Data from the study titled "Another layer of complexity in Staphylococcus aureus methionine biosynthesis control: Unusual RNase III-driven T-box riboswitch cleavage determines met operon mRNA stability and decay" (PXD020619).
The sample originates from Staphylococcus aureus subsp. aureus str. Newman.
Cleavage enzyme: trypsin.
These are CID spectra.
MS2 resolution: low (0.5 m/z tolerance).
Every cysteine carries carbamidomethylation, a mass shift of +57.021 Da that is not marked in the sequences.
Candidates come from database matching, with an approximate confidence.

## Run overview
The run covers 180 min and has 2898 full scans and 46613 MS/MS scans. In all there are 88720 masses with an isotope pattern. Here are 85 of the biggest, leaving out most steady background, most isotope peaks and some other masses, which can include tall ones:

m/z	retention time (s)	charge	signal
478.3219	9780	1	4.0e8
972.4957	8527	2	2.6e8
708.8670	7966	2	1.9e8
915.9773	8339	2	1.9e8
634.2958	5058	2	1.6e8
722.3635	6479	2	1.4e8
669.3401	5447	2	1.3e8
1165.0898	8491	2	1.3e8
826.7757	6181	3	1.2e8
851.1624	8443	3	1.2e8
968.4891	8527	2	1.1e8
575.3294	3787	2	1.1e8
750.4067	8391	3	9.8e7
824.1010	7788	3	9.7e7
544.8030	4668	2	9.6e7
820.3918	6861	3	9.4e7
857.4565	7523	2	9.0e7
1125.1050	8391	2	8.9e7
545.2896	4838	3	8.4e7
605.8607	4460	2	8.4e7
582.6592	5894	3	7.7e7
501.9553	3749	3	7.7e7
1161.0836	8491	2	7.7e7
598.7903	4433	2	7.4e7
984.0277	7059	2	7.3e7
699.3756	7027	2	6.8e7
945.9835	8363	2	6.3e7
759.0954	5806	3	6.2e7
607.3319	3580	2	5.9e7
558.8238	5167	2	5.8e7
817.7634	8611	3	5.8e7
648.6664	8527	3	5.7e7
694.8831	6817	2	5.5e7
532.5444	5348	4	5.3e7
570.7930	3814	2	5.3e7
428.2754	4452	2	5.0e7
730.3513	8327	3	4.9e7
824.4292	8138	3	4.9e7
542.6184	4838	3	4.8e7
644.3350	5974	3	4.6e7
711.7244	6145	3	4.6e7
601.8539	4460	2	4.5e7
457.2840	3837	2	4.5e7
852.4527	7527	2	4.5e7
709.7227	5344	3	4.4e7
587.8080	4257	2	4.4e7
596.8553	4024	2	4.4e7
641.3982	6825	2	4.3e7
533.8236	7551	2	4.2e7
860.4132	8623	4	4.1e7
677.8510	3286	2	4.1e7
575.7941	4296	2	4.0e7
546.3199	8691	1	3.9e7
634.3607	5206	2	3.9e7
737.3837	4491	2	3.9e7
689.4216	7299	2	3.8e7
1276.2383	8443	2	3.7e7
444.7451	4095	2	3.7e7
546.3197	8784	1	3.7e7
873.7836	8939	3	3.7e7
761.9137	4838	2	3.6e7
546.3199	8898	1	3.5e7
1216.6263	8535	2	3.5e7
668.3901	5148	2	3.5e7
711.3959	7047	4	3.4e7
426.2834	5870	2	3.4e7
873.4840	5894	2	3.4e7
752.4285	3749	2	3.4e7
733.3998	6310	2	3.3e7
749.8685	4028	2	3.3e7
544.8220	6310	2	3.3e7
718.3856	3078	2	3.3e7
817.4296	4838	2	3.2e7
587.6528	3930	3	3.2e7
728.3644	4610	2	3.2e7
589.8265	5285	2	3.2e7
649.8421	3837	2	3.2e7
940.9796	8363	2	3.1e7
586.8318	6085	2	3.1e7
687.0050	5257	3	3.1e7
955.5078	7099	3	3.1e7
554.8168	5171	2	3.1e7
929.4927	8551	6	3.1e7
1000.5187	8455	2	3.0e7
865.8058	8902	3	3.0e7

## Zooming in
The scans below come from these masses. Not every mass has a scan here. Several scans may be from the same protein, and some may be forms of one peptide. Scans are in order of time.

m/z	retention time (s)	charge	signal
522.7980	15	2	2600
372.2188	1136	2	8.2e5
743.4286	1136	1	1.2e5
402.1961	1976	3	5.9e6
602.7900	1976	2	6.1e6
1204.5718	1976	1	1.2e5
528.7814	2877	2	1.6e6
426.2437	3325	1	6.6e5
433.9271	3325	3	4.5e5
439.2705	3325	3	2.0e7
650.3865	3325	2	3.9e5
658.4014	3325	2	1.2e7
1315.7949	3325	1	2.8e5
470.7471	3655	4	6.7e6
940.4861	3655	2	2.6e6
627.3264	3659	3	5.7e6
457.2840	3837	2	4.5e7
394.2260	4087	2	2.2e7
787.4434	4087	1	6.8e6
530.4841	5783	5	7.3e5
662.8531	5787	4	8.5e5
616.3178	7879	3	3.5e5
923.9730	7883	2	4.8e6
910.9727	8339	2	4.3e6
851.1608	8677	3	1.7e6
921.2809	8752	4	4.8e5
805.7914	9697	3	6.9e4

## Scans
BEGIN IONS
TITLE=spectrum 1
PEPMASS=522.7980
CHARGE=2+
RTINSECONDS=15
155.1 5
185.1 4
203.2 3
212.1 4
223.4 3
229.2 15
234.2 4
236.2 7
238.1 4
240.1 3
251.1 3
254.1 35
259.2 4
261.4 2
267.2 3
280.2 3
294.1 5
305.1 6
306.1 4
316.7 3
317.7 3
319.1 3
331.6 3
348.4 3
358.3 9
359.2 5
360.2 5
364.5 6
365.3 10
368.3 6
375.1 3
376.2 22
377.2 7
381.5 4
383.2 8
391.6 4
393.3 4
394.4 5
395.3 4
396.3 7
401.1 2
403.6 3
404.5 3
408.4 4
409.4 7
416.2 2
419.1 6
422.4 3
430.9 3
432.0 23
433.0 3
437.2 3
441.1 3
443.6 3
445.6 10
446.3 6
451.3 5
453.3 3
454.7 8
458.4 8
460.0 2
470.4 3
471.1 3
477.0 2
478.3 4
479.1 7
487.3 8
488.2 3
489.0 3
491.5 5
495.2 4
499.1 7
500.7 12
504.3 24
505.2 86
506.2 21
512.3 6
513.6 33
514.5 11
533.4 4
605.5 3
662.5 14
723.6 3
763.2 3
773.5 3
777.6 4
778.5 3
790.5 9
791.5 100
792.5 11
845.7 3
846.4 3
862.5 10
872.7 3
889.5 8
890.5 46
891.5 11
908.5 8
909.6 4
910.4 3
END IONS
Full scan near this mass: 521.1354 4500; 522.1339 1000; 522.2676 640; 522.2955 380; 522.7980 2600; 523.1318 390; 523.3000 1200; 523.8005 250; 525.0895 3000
Putative peptide: TR[Label:13C(6)15N(4)]K[Label:13C(6)15N(2)]EEEVK[Label:13C(6)15N(2)]
Probability correct: 0.99
Alternatives: -
Identified fragments: y1 at 155.1; y2 at 254.1; y3-H2O at 365.3; a3 at 376.2; y3 at 383.2; y4 at 512.3; parent-H2O(2+) at 513.6; b4 at 533.4; b5 at 662.5; b6 at 791.5; b6 isotope at 792.5; a7 at 862.5; b7 at 890.5; b7 isotope at 891.5

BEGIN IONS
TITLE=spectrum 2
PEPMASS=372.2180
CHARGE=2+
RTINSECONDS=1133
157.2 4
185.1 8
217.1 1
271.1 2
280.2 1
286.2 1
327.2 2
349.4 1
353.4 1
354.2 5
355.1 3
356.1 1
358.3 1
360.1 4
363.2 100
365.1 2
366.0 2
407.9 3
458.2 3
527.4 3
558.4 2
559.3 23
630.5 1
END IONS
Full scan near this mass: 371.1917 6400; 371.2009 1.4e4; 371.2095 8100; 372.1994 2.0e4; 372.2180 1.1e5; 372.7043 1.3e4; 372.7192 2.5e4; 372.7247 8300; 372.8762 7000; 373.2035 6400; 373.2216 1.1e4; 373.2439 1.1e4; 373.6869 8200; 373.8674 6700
Putative peptide: LATSSVR[Label:13C(6)15N(4)]
Probability correct: 0.98
Alternatives: -
Identified fragments: a2 at 157.2; y1 or b2 at 185.1; y3-NH3 at 354.2; parent-H2O(2+) at 363.2; y4 at 458.2; y5 or b6 at 559.3

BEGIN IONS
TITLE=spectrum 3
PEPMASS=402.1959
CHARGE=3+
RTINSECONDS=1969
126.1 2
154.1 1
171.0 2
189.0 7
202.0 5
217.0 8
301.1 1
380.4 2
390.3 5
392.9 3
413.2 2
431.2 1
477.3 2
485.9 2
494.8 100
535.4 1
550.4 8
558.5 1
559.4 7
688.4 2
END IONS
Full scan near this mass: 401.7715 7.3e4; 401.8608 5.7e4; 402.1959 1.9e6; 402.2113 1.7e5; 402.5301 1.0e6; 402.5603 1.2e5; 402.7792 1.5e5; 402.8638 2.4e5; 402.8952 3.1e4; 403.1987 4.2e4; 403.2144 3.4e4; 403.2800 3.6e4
Putative peptide: SEYHEQYLK[Label:13C(6)15N(2)]
Probability correct: 0.99
Alternatives: -
Identified fragments: a2 at 189.0; b2 at 217.0; y3 at 431.2; y7-H2O(2+) at 485.9; y7(2+) at 494.8; y8-H2O(2+) at 550.4; y5 at 688.4

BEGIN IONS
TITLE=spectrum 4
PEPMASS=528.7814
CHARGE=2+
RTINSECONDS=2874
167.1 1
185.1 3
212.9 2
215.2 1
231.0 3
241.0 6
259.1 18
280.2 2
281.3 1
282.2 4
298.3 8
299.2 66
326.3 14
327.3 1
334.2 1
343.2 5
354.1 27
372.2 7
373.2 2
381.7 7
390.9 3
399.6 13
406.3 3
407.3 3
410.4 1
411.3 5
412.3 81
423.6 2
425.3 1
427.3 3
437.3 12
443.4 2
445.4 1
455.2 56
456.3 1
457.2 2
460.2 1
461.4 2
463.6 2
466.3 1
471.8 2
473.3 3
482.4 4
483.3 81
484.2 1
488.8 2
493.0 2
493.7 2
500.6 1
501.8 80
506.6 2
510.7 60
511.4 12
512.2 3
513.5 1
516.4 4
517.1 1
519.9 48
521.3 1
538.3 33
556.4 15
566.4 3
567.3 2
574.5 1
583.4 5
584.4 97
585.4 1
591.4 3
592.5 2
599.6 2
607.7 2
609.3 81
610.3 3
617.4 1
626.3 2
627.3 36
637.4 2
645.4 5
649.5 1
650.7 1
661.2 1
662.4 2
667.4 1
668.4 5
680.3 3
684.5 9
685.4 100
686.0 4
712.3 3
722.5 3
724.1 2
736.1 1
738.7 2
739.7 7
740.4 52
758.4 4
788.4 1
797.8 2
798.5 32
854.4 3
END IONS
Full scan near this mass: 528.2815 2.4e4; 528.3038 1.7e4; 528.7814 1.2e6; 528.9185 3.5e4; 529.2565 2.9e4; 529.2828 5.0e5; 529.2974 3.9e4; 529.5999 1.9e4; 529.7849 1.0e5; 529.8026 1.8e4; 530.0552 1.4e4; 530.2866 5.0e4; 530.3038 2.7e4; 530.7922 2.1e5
Putative peptide: EEITTAINR[Label:13C(6)15N(4)]
Probability correct: 0.99
Alternatives: -
Identified fragments: y1 at 185.1; b2-H2O at 241.0; b2 at 259.1; y2-NH3 at 282.2; y2 at 299.2; y6(2+) at 343.2; b3-H2O at 354.1; b3 at 372.2; b3 isotope at 373.2; y7(2+) at 399.6; y3 at 412.3; b4-H2O at 455.2; b4-H2O isotope at 456.3; b4 at 473.3; y4 at 483.3; y4 isotope at 484.2; parent-H2O(2+) at 519.9; b5-H2O at 556.4; y5-H2O at 566.4; y5 at 584.4; y5 isotope at 585.4; b6-H2O at 627.3; b6 at 645.4; y6-NH3 at 668.4; y6 at 685.4; b7-H2O at 740.4; b7 at 758.4; y7 at 798.5

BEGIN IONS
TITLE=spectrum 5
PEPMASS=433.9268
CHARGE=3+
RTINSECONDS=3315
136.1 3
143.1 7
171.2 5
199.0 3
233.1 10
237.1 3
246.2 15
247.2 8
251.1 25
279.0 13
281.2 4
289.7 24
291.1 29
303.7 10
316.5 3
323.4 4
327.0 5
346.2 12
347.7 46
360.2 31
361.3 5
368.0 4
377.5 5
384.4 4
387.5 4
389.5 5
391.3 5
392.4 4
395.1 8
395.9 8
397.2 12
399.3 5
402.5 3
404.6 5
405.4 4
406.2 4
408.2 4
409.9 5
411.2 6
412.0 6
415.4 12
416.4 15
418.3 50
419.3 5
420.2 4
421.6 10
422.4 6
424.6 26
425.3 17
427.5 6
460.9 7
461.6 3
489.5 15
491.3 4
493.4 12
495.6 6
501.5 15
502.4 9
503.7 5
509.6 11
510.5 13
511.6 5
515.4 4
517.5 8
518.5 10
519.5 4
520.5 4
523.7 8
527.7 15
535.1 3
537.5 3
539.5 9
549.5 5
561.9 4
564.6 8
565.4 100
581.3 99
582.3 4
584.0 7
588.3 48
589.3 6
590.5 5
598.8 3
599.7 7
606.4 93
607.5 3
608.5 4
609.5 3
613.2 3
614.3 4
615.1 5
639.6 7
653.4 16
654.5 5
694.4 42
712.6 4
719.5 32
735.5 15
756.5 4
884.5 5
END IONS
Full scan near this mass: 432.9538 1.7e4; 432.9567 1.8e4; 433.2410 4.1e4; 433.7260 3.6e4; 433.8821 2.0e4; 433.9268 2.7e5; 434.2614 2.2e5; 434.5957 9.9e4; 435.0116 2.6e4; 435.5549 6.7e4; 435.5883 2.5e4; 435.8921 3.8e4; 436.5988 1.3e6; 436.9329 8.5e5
Putative peptide: AVKPPIIYGDVK
Probability correct: 0.99
Alternatives: -
Identified fragments: imm(Y) at 136.1; b2 at 171.2; y2 at 246.2; b3-H2O at 281.2; b6(2+) at 303.7; y6(2+) at 347.7; b7(2+) at 360.2; y4 at 418.3; y4 isotope at 419.3; b5 at 493.4; y9(2+) at 501.5; b10(2+) at 527.7; y10(2+) at 565.4; y5 at 581.3; y5 isotope at 582.3; b6 at 606.4; b6 isotope at 607.5; y6 at 694.4; b7 at 719.5

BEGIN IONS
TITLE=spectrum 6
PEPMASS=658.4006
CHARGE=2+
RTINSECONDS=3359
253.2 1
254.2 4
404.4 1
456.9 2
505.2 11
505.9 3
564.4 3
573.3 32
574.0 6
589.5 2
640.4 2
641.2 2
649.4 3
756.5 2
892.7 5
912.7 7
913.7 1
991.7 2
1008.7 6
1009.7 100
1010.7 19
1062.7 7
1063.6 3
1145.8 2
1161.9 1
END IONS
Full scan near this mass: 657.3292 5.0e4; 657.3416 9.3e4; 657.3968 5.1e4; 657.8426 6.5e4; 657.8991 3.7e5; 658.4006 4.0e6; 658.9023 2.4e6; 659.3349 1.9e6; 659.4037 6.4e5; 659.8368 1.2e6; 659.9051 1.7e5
Putative peptide: AVK[Label:13C(6)15N(2)]PPIIYGDVK[Label:13C(6)15N(2)]
Probability correct: 0.99
Alternatives: -
Identified fragments: y2 at 254.2; b4 at 404.4; y9(2+) at 505.2; y10-H2O(2+) at 564.4; y10(2+) at 573.3; parent-H2O(2+) at 649.4; y8 at 912.7; y8 isotope at 913.7; y9-H2O at 991.7; y9 at 1009.7; y9 isotope at 1010.7; b10 at 1062.7; b10 isotope at 1063.6; y10 at 1145.8; b11 at 1161.9

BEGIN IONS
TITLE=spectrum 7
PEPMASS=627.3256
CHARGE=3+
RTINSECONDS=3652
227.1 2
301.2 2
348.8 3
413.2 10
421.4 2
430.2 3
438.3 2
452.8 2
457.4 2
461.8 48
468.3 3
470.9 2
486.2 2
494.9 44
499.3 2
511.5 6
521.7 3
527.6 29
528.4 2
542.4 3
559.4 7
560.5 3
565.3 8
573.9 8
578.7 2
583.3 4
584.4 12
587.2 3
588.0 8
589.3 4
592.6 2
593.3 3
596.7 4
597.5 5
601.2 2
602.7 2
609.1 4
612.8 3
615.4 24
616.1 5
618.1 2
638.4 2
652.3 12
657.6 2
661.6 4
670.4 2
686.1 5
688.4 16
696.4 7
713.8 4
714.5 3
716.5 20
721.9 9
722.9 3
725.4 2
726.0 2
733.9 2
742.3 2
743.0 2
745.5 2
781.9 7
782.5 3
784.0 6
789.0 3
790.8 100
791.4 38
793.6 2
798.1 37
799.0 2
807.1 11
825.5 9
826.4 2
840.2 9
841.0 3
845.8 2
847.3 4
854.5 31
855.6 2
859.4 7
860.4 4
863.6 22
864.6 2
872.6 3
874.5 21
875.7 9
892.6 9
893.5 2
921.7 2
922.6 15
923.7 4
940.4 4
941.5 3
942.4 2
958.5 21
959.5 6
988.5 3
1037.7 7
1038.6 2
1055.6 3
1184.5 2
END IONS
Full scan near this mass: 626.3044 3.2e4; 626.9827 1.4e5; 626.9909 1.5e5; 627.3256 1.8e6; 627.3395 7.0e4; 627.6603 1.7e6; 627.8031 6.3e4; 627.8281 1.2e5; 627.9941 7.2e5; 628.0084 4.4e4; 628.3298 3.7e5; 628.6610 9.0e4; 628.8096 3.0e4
Compared with scan 3, this peptide measures about 675.39 Da heavier. Shared peaks include that scan's y5 and y7(2+). Shifted by that mass: that scan's b2 to 892.6 (b8 here).
Putative peptide: EGLPLR[Label:13C(6)15N(4)]SEYHEQYLK[Label:13C(6)15N(2)]
Probability correct: 0.99
Alternatives: -
Identified fragments: y6(2+) or y3-H2O at 413.2; y7(2+) at 494.9; y4-NH3 at 542.4; y14(3+) at 584.4; b10-H2O(2+) at 588.0; b11-H2O(2+) at 652.3; b11(2+) at 661.6; y10(2+) at 686.1; y5 at 688.4; b12-H2O(2+) at 716.5; y12(2+) at 790.8; b13-H2O(2+) at 798.1; b13(2+) at 807.1; y6 at 825.5; y6 isotope at 826.4; b14-H2O(2+) at 854.5; b14(2+) at 863.6; b8-H2O at 874.5; b8-H2O isotope at 875.7; b8 at 892.6; b8 isotope at 893.5; y7 at 988.5; b9 at 1055.6

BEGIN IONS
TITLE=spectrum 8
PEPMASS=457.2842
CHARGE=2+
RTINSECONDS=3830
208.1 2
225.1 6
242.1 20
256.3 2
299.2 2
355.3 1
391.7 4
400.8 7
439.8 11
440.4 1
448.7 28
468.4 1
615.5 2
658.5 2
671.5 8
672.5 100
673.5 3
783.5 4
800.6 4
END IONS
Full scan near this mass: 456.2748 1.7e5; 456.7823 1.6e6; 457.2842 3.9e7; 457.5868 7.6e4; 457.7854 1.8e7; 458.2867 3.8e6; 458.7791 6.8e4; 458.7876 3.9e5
Putative peptide: LQGFLVTK[Label:13C(6)15N(2)]
Probability correct: 0.99
Alternatives: -
Identified fragments: b2-NH3 at 225.1; b2 at 242.1; y2 at 256.3; b3 at 299.2; y3 at 355.3; y7-H2O(2+) at 391.7; y7(2+) at 400.8; y4 at 468.4; y5 at 615.5; b6 at 658.5; y6 at 672.5; y6 isotope at 673.5; y7-NH3 at 783.5; y7 at 800.6

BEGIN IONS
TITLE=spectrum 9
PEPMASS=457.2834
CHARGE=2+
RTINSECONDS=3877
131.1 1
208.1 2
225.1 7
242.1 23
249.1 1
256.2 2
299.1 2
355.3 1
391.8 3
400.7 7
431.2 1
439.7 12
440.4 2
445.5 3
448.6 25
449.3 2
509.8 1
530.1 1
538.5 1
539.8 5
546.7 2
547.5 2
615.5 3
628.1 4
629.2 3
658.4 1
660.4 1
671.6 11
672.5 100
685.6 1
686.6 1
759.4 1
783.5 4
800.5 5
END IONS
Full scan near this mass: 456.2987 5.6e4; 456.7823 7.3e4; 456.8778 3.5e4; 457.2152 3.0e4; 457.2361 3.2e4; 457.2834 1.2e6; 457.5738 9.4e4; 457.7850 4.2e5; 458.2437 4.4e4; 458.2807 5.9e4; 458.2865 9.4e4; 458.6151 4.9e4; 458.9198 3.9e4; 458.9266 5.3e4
The same precursor as scan 8. Recurring here: that scan's b2, b6, y2, y3, y5, y6, y7 and y7(2+).
Putative peptide: LQGFLVTK[Label:13C(6)15N(2)]
Probability correct: 0.99
Alternatives: -
Identified fragments: b2-NH3 at 225.1; b2 at 242.1; y2 at 256.2; y3 at 355.3; y7-H2O(2+) at 391.8; y7(2+) at 400.7; parent-H2O(2+) at 448.6; y5 at 615.5; b6 at 658.4; y6 at 672.5; b7 at 759.4; y7-NH3 at 783.5; y7 at 800.5

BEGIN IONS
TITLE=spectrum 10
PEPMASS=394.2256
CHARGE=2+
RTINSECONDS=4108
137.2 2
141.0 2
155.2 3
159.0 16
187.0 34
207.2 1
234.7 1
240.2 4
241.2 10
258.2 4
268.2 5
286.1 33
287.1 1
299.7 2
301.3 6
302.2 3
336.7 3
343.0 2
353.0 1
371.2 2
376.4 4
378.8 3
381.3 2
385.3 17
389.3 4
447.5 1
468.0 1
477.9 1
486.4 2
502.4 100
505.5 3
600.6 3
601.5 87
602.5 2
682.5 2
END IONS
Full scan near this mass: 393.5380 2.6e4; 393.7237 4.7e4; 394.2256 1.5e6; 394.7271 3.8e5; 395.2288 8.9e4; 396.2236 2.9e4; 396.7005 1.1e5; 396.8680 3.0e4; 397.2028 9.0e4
Putative peptide: DAVLSFK[Label:13C(6)15N(2)]
Probability correct: 0.99
Alternatives: -
Identified fragments: y1 at 155.2; a2 at 159.0; b2 at 187.0; a3 at 258.2; b3-H2O at 268.2; b3 at 286.1; y5(2+) at 301.3; y6(2+) at 336.7; b4-H2O at 381.3; parent-H2O(2+) at 385.3; y3 at 389.3; y4 at 502.4; y5 at 601.5; y5 isotope at 602.5

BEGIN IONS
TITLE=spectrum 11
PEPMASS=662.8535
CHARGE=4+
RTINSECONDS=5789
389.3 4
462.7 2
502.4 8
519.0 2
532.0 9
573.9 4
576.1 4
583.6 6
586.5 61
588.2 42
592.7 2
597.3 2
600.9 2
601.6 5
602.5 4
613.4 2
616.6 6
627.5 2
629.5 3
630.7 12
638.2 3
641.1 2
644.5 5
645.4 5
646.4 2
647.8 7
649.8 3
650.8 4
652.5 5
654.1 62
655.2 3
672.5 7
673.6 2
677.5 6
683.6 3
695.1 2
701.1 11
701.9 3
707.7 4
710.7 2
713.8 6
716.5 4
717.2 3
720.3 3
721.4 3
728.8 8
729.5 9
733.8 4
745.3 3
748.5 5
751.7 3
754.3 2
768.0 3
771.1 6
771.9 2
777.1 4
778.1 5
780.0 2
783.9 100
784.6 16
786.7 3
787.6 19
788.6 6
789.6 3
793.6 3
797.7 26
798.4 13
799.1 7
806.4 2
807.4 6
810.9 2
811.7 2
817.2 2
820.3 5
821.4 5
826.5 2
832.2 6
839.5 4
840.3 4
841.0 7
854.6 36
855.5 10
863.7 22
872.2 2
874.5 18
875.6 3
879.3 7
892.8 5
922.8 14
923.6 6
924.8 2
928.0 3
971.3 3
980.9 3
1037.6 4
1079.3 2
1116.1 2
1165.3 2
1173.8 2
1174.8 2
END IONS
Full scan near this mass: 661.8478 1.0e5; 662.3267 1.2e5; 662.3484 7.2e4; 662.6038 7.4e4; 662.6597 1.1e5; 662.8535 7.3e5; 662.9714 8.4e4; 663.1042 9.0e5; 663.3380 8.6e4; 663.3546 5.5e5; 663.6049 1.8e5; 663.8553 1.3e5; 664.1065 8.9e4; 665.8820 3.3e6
Against scan 10, this peptide measures about 1860.95 Da heavier. Recurring here: that scan's y3, y4 and y5.
Putative peptide: EGLPLR[Label:13C(6)15N(4)]SEYHEQYLK[Label:13C(6)15N(2)]DAVLSFK[Label:13C(6)15N(2)]
Probability correct: 0.99
Alternatives: -
Identified fragments: y3 at 389.3; y4 at 502.4; y13(3+) at 532.0; y14(3+) at 586.5; y5 at 601.6; y6 at 672.5; y6 isotope at 673.6; y19(3+) at 783.9; y7 at 787.6; y7 isotope at 788.6; y13(2+) at 797.7; b13-H2O(2+) or b13-NH3(2+) at 798.4; b14-H2O(2+) at 854.6; b14(2+) at 863.7; b8-H2O at 874.5; b15-H2O(2+) at 922.8

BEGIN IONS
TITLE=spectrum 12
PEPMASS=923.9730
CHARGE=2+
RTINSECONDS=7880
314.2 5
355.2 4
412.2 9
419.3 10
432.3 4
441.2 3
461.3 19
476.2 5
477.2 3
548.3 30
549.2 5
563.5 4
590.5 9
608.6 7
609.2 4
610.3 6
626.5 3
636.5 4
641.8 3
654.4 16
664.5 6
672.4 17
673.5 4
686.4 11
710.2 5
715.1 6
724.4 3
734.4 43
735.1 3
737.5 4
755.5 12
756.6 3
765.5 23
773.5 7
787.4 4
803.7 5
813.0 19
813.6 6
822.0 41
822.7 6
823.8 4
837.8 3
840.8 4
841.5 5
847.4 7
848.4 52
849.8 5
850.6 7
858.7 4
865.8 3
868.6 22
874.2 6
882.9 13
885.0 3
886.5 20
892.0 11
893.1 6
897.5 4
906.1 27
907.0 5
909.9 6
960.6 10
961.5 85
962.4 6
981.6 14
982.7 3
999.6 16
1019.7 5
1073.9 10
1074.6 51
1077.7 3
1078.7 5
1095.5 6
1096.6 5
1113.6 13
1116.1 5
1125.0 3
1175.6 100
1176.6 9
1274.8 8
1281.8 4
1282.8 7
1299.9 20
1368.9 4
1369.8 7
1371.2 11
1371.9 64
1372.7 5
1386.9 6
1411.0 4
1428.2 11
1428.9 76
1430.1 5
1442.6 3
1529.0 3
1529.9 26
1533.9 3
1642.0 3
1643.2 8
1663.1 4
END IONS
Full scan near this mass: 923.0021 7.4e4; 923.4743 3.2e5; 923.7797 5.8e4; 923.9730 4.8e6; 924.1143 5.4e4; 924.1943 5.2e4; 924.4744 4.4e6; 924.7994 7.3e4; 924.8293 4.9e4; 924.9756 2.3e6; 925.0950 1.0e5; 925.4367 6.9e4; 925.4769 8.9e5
Putative peptide: GM[Oxidation]LTGPVTILNWSFER[Label:13C(6)15N(4)]
Probability correct: 0.99
Alternatives: -
Identified fragments: y2 at 314.2; b4 at 419.3; y3 at 461.3; y4 at 548.3; y4 isotope at 549.2; b7-H2O at 654.4; b7 at 672.4; b7 isotope at 673.5; y11(2+) at 686.4; y12(2+) at 715.1; y5 at 734.4; b8-H2O at 755.5; b8-H2O isotope at 756.6; y13(2+) at 765.5; b8 at 773.5; y14-H2O(2+) at 813.0; y14(2+) at 822.0; y6 at 848.4; b9-H2O at 868.6; b9 at 886.5; y7 at 961.5; y7 isotope at 962.4; b10-H2O at 981.6; b10-H2O isotope at 982.7; b10 at 999.6; y8 at 1074.6; b11 at 1113.6; y9 at 1175.6; y9 isotope at 1176.6; y10 at 1274.8; b12-H2O at 1281.8; b12-NH3 at 1282.8; b12 at 1299.9; b13-NH3 at 1369.8; y11 at 1371.9; y11 isotope at 1372.7; b13 at 1386.9; y12 at 1428.9; y12 isotope at 1430.1; y13 at 1529.9; b14 at 1533.9

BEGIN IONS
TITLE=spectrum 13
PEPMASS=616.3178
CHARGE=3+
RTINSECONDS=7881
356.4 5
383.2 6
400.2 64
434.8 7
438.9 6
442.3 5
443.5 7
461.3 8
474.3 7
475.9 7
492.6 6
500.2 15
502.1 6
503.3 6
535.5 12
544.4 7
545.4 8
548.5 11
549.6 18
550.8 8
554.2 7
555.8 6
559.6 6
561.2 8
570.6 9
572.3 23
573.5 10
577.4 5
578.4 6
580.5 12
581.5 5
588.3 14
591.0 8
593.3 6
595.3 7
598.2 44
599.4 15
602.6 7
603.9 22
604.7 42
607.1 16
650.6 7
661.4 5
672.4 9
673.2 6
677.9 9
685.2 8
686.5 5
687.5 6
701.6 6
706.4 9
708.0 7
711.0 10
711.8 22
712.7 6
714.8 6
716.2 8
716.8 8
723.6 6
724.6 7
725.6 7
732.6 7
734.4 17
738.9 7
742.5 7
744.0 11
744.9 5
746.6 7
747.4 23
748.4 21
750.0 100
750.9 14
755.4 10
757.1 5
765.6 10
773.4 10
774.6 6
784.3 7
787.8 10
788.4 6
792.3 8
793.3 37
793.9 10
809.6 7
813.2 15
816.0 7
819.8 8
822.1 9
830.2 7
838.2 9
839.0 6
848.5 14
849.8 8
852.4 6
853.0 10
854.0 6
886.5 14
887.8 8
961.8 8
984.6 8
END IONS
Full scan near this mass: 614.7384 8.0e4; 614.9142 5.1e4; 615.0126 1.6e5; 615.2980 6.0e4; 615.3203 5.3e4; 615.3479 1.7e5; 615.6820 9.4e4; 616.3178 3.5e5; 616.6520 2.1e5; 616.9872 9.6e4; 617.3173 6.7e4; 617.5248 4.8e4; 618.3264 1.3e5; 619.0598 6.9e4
Same neutral mass as scan 12, at another charge and at about the same time. Recurring here: scan 12's b7, b8, b9, y3, y5, y6, y13(2+) and y14(2+).
Putative peptide: GM[Oxidation]LTGPVTILNWSFER[Label:13C(6)15N(4)]
Probability correct: 0.99
Alternatives: -
Identified fragments: y3 at 461.3; y4 or b11-H2O(2+) at 548.5; y9(2+) at 588.3; b7 at 672.4; y5 at 734.4; y13(2+) at 765.6; b8 at 773.4; y14(2+) at 822.1; y6 at 848.5; b9 at 886.5

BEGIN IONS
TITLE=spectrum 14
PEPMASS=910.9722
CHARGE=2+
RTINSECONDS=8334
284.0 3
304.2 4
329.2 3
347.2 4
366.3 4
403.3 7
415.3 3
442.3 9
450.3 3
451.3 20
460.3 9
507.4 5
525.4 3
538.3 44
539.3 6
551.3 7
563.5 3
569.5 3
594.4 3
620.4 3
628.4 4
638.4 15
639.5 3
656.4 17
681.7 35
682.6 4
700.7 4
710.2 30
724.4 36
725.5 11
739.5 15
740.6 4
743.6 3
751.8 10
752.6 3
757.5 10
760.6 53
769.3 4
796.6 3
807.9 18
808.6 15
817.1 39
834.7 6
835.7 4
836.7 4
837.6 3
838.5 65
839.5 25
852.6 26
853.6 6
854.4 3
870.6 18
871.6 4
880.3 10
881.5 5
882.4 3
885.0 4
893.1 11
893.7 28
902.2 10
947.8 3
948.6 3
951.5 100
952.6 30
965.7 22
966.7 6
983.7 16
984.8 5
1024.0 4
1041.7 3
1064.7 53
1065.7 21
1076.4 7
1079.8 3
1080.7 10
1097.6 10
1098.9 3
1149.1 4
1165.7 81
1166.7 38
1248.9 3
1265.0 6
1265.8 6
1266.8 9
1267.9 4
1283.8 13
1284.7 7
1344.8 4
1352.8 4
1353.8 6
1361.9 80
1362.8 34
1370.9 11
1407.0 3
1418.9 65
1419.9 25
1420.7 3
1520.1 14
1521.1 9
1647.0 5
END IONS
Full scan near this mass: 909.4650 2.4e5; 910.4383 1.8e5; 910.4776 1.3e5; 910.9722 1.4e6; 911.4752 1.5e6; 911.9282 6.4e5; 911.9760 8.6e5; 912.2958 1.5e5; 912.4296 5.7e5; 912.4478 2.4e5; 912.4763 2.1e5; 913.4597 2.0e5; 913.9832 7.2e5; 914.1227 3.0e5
Putative peptide: GMLTGPVTILNWSFER
Probability correct: 0.99
Alternatives: -
Identified fragments: y2 at 304.2; b4 at 403.3; b5-H2O at 442.3; y3 at 451.3; b5 at 460.3; y4 at 538.3; a7 at 628.4; b7-H2O at 638.4; b7-H2O isotope at 639.5; b7 at 656.4; y11(2+) at 681.7; y12(2+) at 710.2; y5 at 724.4; y5 isotope at 725.5; b8-H2O at 739.5; b8-H2O isotope at 740.6; b8 at 757.5; y13(2+) at 760.6; y14(2+) at 817.1; y6 at 838.5; y6 isotope at 839.5; b9-H2O at 852.6; b9-H2O isotope at 853.6; b9 at 870.6; b9 isotope at 871.6; parent-H2O(2+) at 902.2; y7 at 951.5; y7 isotope at 952.6; b10-H2O at 965.7; b10-H2O isotope at 966.7; b10 at 983.7; b10 isotope at 984.8; y8 at 1064.7; y8 isotope at 1065.7; b11-NH3 at 1080.7; b11 at 1097.6; y9 at 1165.7; y9 isotope at 1166.7; b12-H2O at 1265.8; b12-NH3 at 1266.8; b12-NH3 isotope at 1267.9; b12 at 1283.8; b12 isotope at 1284.7; y11-NH3 at 1344.8; b13-H2O at 1352.8; b13-NH3 at 1353.8; y11 at 1361.9; y11 isotope at 1362.8; b13 at 1370.9; y12 at 1418.9; y12 isotope at 1419.9; y13 at 1520.1; y13 isotope at 1521.1; b15 at 1647.0

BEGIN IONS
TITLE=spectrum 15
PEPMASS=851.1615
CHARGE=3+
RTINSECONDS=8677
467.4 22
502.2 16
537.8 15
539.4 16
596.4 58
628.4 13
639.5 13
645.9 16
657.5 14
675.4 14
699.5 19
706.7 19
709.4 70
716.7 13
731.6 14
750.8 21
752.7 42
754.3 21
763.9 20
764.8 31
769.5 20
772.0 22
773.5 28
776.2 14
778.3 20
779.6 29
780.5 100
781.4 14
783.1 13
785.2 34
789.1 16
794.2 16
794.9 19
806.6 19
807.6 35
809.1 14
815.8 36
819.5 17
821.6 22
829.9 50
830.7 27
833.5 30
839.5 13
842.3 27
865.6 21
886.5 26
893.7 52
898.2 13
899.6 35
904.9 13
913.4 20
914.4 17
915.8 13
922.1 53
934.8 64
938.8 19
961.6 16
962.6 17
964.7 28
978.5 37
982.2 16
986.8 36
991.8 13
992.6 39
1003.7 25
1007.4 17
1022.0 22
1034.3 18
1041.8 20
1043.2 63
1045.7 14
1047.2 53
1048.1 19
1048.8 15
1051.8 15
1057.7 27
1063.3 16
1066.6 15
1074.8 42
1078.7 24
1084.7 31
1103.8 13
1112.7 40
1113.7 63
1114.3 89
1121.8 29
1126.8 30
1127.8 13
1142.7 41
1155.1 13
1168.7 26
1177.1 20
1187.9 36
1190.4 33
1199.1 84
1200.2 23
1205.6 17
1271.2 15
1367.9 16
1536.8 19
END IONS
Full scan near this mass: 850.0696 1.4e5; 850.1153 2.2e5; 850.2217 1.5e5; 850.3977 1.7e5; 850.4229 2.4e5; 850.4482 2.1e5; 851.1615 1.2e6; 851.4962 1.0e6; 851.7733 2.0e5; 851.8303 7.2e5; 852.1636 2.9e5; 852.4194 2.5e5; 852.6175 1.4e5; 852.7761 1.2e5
Putative peptide: K[Label:13C(6)15N(2)]VVQDQIALAINEEVLALEAAGIK[Label:13C(6)15N(2)]
Probability correct: 0.99
Alternatives: -
Identified fragments: y5 at 467.4; y6 at 596.4; y7 at 709.4; y8 at 780.5; y8 isotope at 781.4; b7 at 819.5; b15(2+) at 829.9; b16(2+) at 886.5; y9 at 893.7; b17(2+) at 922.1; b18(2+) at 978.5; y10 at 992.6; b19-H2O(2+) at 1034.3; b19(2+) at 1043.2; b20(2+) at 1078.7; b21(2+) at 1114.3; b22(2+) at 1142.7; b11 at 1187.9; b23-H2O(2+) at 1190.4; b23(2+) at 1199.1

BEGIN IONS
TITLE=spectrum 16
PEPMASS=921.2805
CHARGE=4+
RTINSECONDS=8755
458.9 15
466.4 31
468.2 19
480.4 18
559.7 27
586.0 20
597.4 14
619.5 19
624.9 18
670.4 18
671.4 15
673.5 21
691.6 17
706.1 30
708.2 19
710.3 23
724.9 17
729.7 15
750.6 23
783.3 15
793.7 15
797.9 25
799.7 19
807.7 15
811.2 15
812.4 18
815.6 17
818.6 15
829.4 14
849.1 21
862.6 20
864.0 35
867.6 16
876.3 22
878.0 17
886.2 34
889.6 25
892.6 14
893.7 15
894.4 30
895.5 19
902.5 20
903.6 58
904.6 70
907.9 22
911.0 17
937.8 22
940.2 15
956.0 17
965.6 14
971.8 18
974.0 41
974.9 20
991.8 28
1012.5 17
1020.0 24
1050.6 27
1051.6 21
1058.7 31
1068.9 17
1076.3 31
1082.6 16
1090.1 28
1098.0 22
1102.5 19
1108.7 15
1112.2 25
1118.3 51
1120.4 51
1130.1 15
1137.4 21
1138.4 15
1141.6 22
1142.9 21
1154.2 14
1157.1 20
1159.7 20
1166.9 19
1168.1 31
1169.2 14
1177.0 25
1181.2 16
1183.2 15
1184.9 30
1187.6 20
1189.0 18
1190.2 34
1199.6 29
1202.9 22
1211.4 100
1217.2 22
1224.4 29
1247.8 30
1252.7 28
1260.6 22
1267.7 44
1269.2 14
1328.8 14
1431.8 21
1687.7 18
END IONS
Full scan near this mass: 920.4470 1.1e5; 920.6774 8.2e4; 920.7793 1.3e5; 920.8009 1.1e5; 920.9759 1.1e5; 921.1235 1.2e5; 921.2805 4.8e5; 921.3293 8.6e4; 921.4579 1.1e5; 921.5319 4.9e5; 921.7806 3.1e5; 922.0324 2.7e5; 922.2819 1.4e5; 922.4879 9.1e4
Putative peptide: K[Label:13C(6)15N(2)]VVQDQIALAINEEVLALEAAGIK[Label:13C(6)15N(2)]VIQVDEPALR[Label:13C(6)15N(4)]
Probability correct: 0.25
Alternatives: -
Identified fragments: y4 at 466.4; y6 at 710.3; y15(2+) at 799.7; y16(2+) at 864.0; y9 at 1050.6; y9 isotope at 1051.6; b22(2+) at 1142.9; b23-H2O(2+) at 1190.2

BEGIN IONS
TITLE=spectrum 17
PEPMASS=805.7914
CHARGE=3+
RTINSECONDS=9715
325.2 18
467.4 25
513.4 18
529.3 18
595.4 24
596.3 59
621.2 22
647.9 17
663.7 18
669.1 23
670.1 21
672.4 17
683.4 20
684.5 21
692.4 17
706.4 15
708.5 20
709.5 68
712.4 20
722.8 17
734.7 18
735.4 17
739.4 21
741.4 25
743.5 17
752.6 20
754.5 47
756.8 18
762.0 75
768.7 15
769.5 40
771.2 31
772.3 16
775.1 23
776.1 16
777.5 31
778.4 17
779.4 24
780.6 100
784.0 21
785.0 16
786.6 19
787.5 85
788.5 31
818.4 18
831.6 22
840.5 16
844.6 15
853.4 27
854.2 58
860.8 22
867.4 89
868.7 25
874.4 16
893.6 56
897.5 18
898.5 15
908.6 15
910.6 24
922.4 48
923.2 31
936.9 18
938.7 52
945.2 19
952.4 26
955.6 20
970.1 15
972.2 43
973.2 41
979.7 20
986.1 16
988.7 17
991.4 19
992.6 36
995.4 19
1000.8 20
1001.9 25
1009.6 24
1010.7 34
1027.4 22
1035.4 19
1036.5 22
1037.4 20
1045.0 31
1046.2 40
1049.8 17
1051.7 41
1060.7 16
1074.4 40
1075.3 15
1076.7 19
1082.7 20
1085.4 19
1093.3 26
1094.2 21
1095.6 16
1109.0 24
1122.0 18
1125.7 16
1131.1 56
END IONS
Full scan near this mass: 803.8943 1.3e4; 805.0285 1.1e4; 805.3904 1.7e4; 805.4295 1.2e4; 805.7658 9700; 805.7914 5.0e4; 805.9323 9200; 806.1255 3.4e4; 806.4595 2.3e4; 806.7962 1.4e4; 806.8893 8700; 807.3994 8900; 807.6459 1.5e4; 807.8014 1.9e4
Compared with scan 15, this peptide measures about 136.11 Da lighter. Shared peaks include scan 15's y5, y6, y7, y8, y9 and y10. Shifted by that mass, divided by the ion's charge: scan 15's b7 to 683.4 (b6 here), b11 to 1051.7 (b10 here), b15(2+) to 762.0 (b14(2+) here), b17(2+) to 854.2 (b16(2+) here), b20(2+) to 1010.7 (b19(2+) here).
Putative peptide: VVQDQIALAINEEVLALEAAGIK[Label:13C(6)15N(2)]
Probability correct: 0.99
Alternatives: -
Identified fragments: y3 at 325.2; y5 at 467.4; y6 at 596.3; b12(2+) at 647.9; b6 at 683.4; y7 at 709.5; b13(2+) at 712.4; y14(2+) at 739.4; b7 at 754.5; b14(2+) at 762.0; y15(2+) at 775.1; y8 at 780.6; y16(2+) at 831.6; b16(2+) at 854.2; b8 or y17(2+) at 867.4; y9 at 893.6; b17(2+) or a9 at 910.6; b9 at 938.7; y10 at 992.6; b19(2+) at 1010.7; y20(2+) at 1045.0; b20(2+) at 1046.2; b10 at 1051.7; b21(2+) at 1074.4; b22(2+) at 1131.1

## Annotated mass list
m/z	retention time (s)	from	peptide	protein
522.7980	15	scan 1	TR[Label:13C(6)15N(4)]K[Label:13C(6)15N(2)]EEEVK[Label:13C(6)15N(2)]	metE
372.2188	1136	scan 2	LATSSVR[Label:13C(6)15N(4)]	metE
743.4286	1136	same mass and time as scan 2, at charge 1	LATSSVR[Label:13C(6)15N(4)]	metE
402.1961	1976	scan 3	SEYHEQYLK[Label:13C(6)15N(2)]	metE
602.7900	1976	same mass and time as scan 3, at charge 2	SEYHEQYLK[Label:13C(6)15N(2)]	metE
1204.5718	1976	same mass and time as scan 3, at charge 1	SEYHEQYLK[Label:13C(6)15N(2)]	metE
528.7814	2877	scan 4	EEITTAINR[Label:13C(6)15N(4)]	metE
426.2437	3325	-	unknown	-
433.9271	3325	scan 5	AVKPPIIYGDVK	metE
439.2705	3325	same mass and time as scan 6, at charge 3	AVK[Label:13C(6)15N(2)]PPIIYGDVK[Label:13C(6)15N(2)]	metE
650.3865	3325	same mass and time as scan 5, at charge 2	AVKPPIIYGDVK	metE
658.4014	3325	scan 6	AVK[Label:13C(6)15N(2)]PPIIYGDVK[Label:13C(6)15N(2)]	metE
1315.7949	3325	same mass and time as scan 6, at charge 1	AVK[Label:13C(6)15N(2)]PPIIYGDVK[Label:13C(6)15N(2)]	metE
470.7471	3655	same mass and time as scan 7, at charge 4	EGLPLR[Label:13C(6)15N(4)]SEYHEQYLK[Label:13C(6)15N(2)]	metE
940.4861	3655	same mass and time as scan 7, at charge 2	EGLPLR[Label:13C(6)15N(4)]SEYHEQYLK[Label:13C(6)15N(2)]	metE
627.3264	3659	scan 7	EGLPLR[Label:13C(6)15N(4)]SEYHEQYLK[Label:13C(6)15N(2)]	metE
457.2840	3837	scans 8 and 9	LQGFLVTK[Label:13C(6)15N(2)]	metE
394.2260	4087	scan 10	DAVLSFK[Label:13C(6)15N(2)]	metE
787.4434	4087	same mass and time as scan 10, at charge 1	DAVLSFK[Label:13C(6)15N(2)]	metE
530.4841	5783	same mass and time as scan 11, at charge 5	EGLPLR[Label:13C(6)15N(4)]SEYHEQYLK[Label:13C(6)15N(2)]DAVLSFK[Label:13C(6)15N(2)]	metE
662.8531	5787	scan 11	EGLPLR[Label:13C(6)15N(4)]SEYHEQYLK[Label:13C(6)15N(2)]DAVLSFK[Label:13C(6)15N(2)]	metE
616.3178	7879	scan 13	GM[Oxidation]LTGPVTILNWSFER[Label:13C(6)15N(4)]	metE
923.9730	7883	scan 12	GM[Oxidation]LTGPVTILNWSFER[Label:13C(6)15N(4)]	metE
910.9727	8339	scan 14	GMLTGPVTILNWSFER	metE
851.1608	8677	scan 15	K[Label:13C(6)15N(2)]VVQDQIALAINEEVLALEAAGIK[Label:13C(6)15N(2)]	metE
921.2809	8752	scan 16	K[Label:13C(6)15N(2)]VVQDQIALAINEEVLALEAAGIK[Label:13C(6)15N(2)]VIQVDEPALR[Label:13C(6)15N(4)] (only a guess)	metE, if the peptide is right
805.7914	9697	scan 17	VVQDQIALAINEEVLALEAAGIK[Label:13C(6)15N(2)]	metE

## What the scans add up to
- Scans 1, 2, 3, 4, 5, 6, 7, 8, 9, 10, 11, 12, 13, 14, 15 and 17: 12 peptides of 5-methyltetrahydropteroyltriglutamate--homocysteine methyltransferase (metE, A6QE38). These scans cover residues 487-494, 505-516, 539-554, 560-583, 594-622, 691-699 and 719-726 of its 742 residues. Scan 16 may belong here too.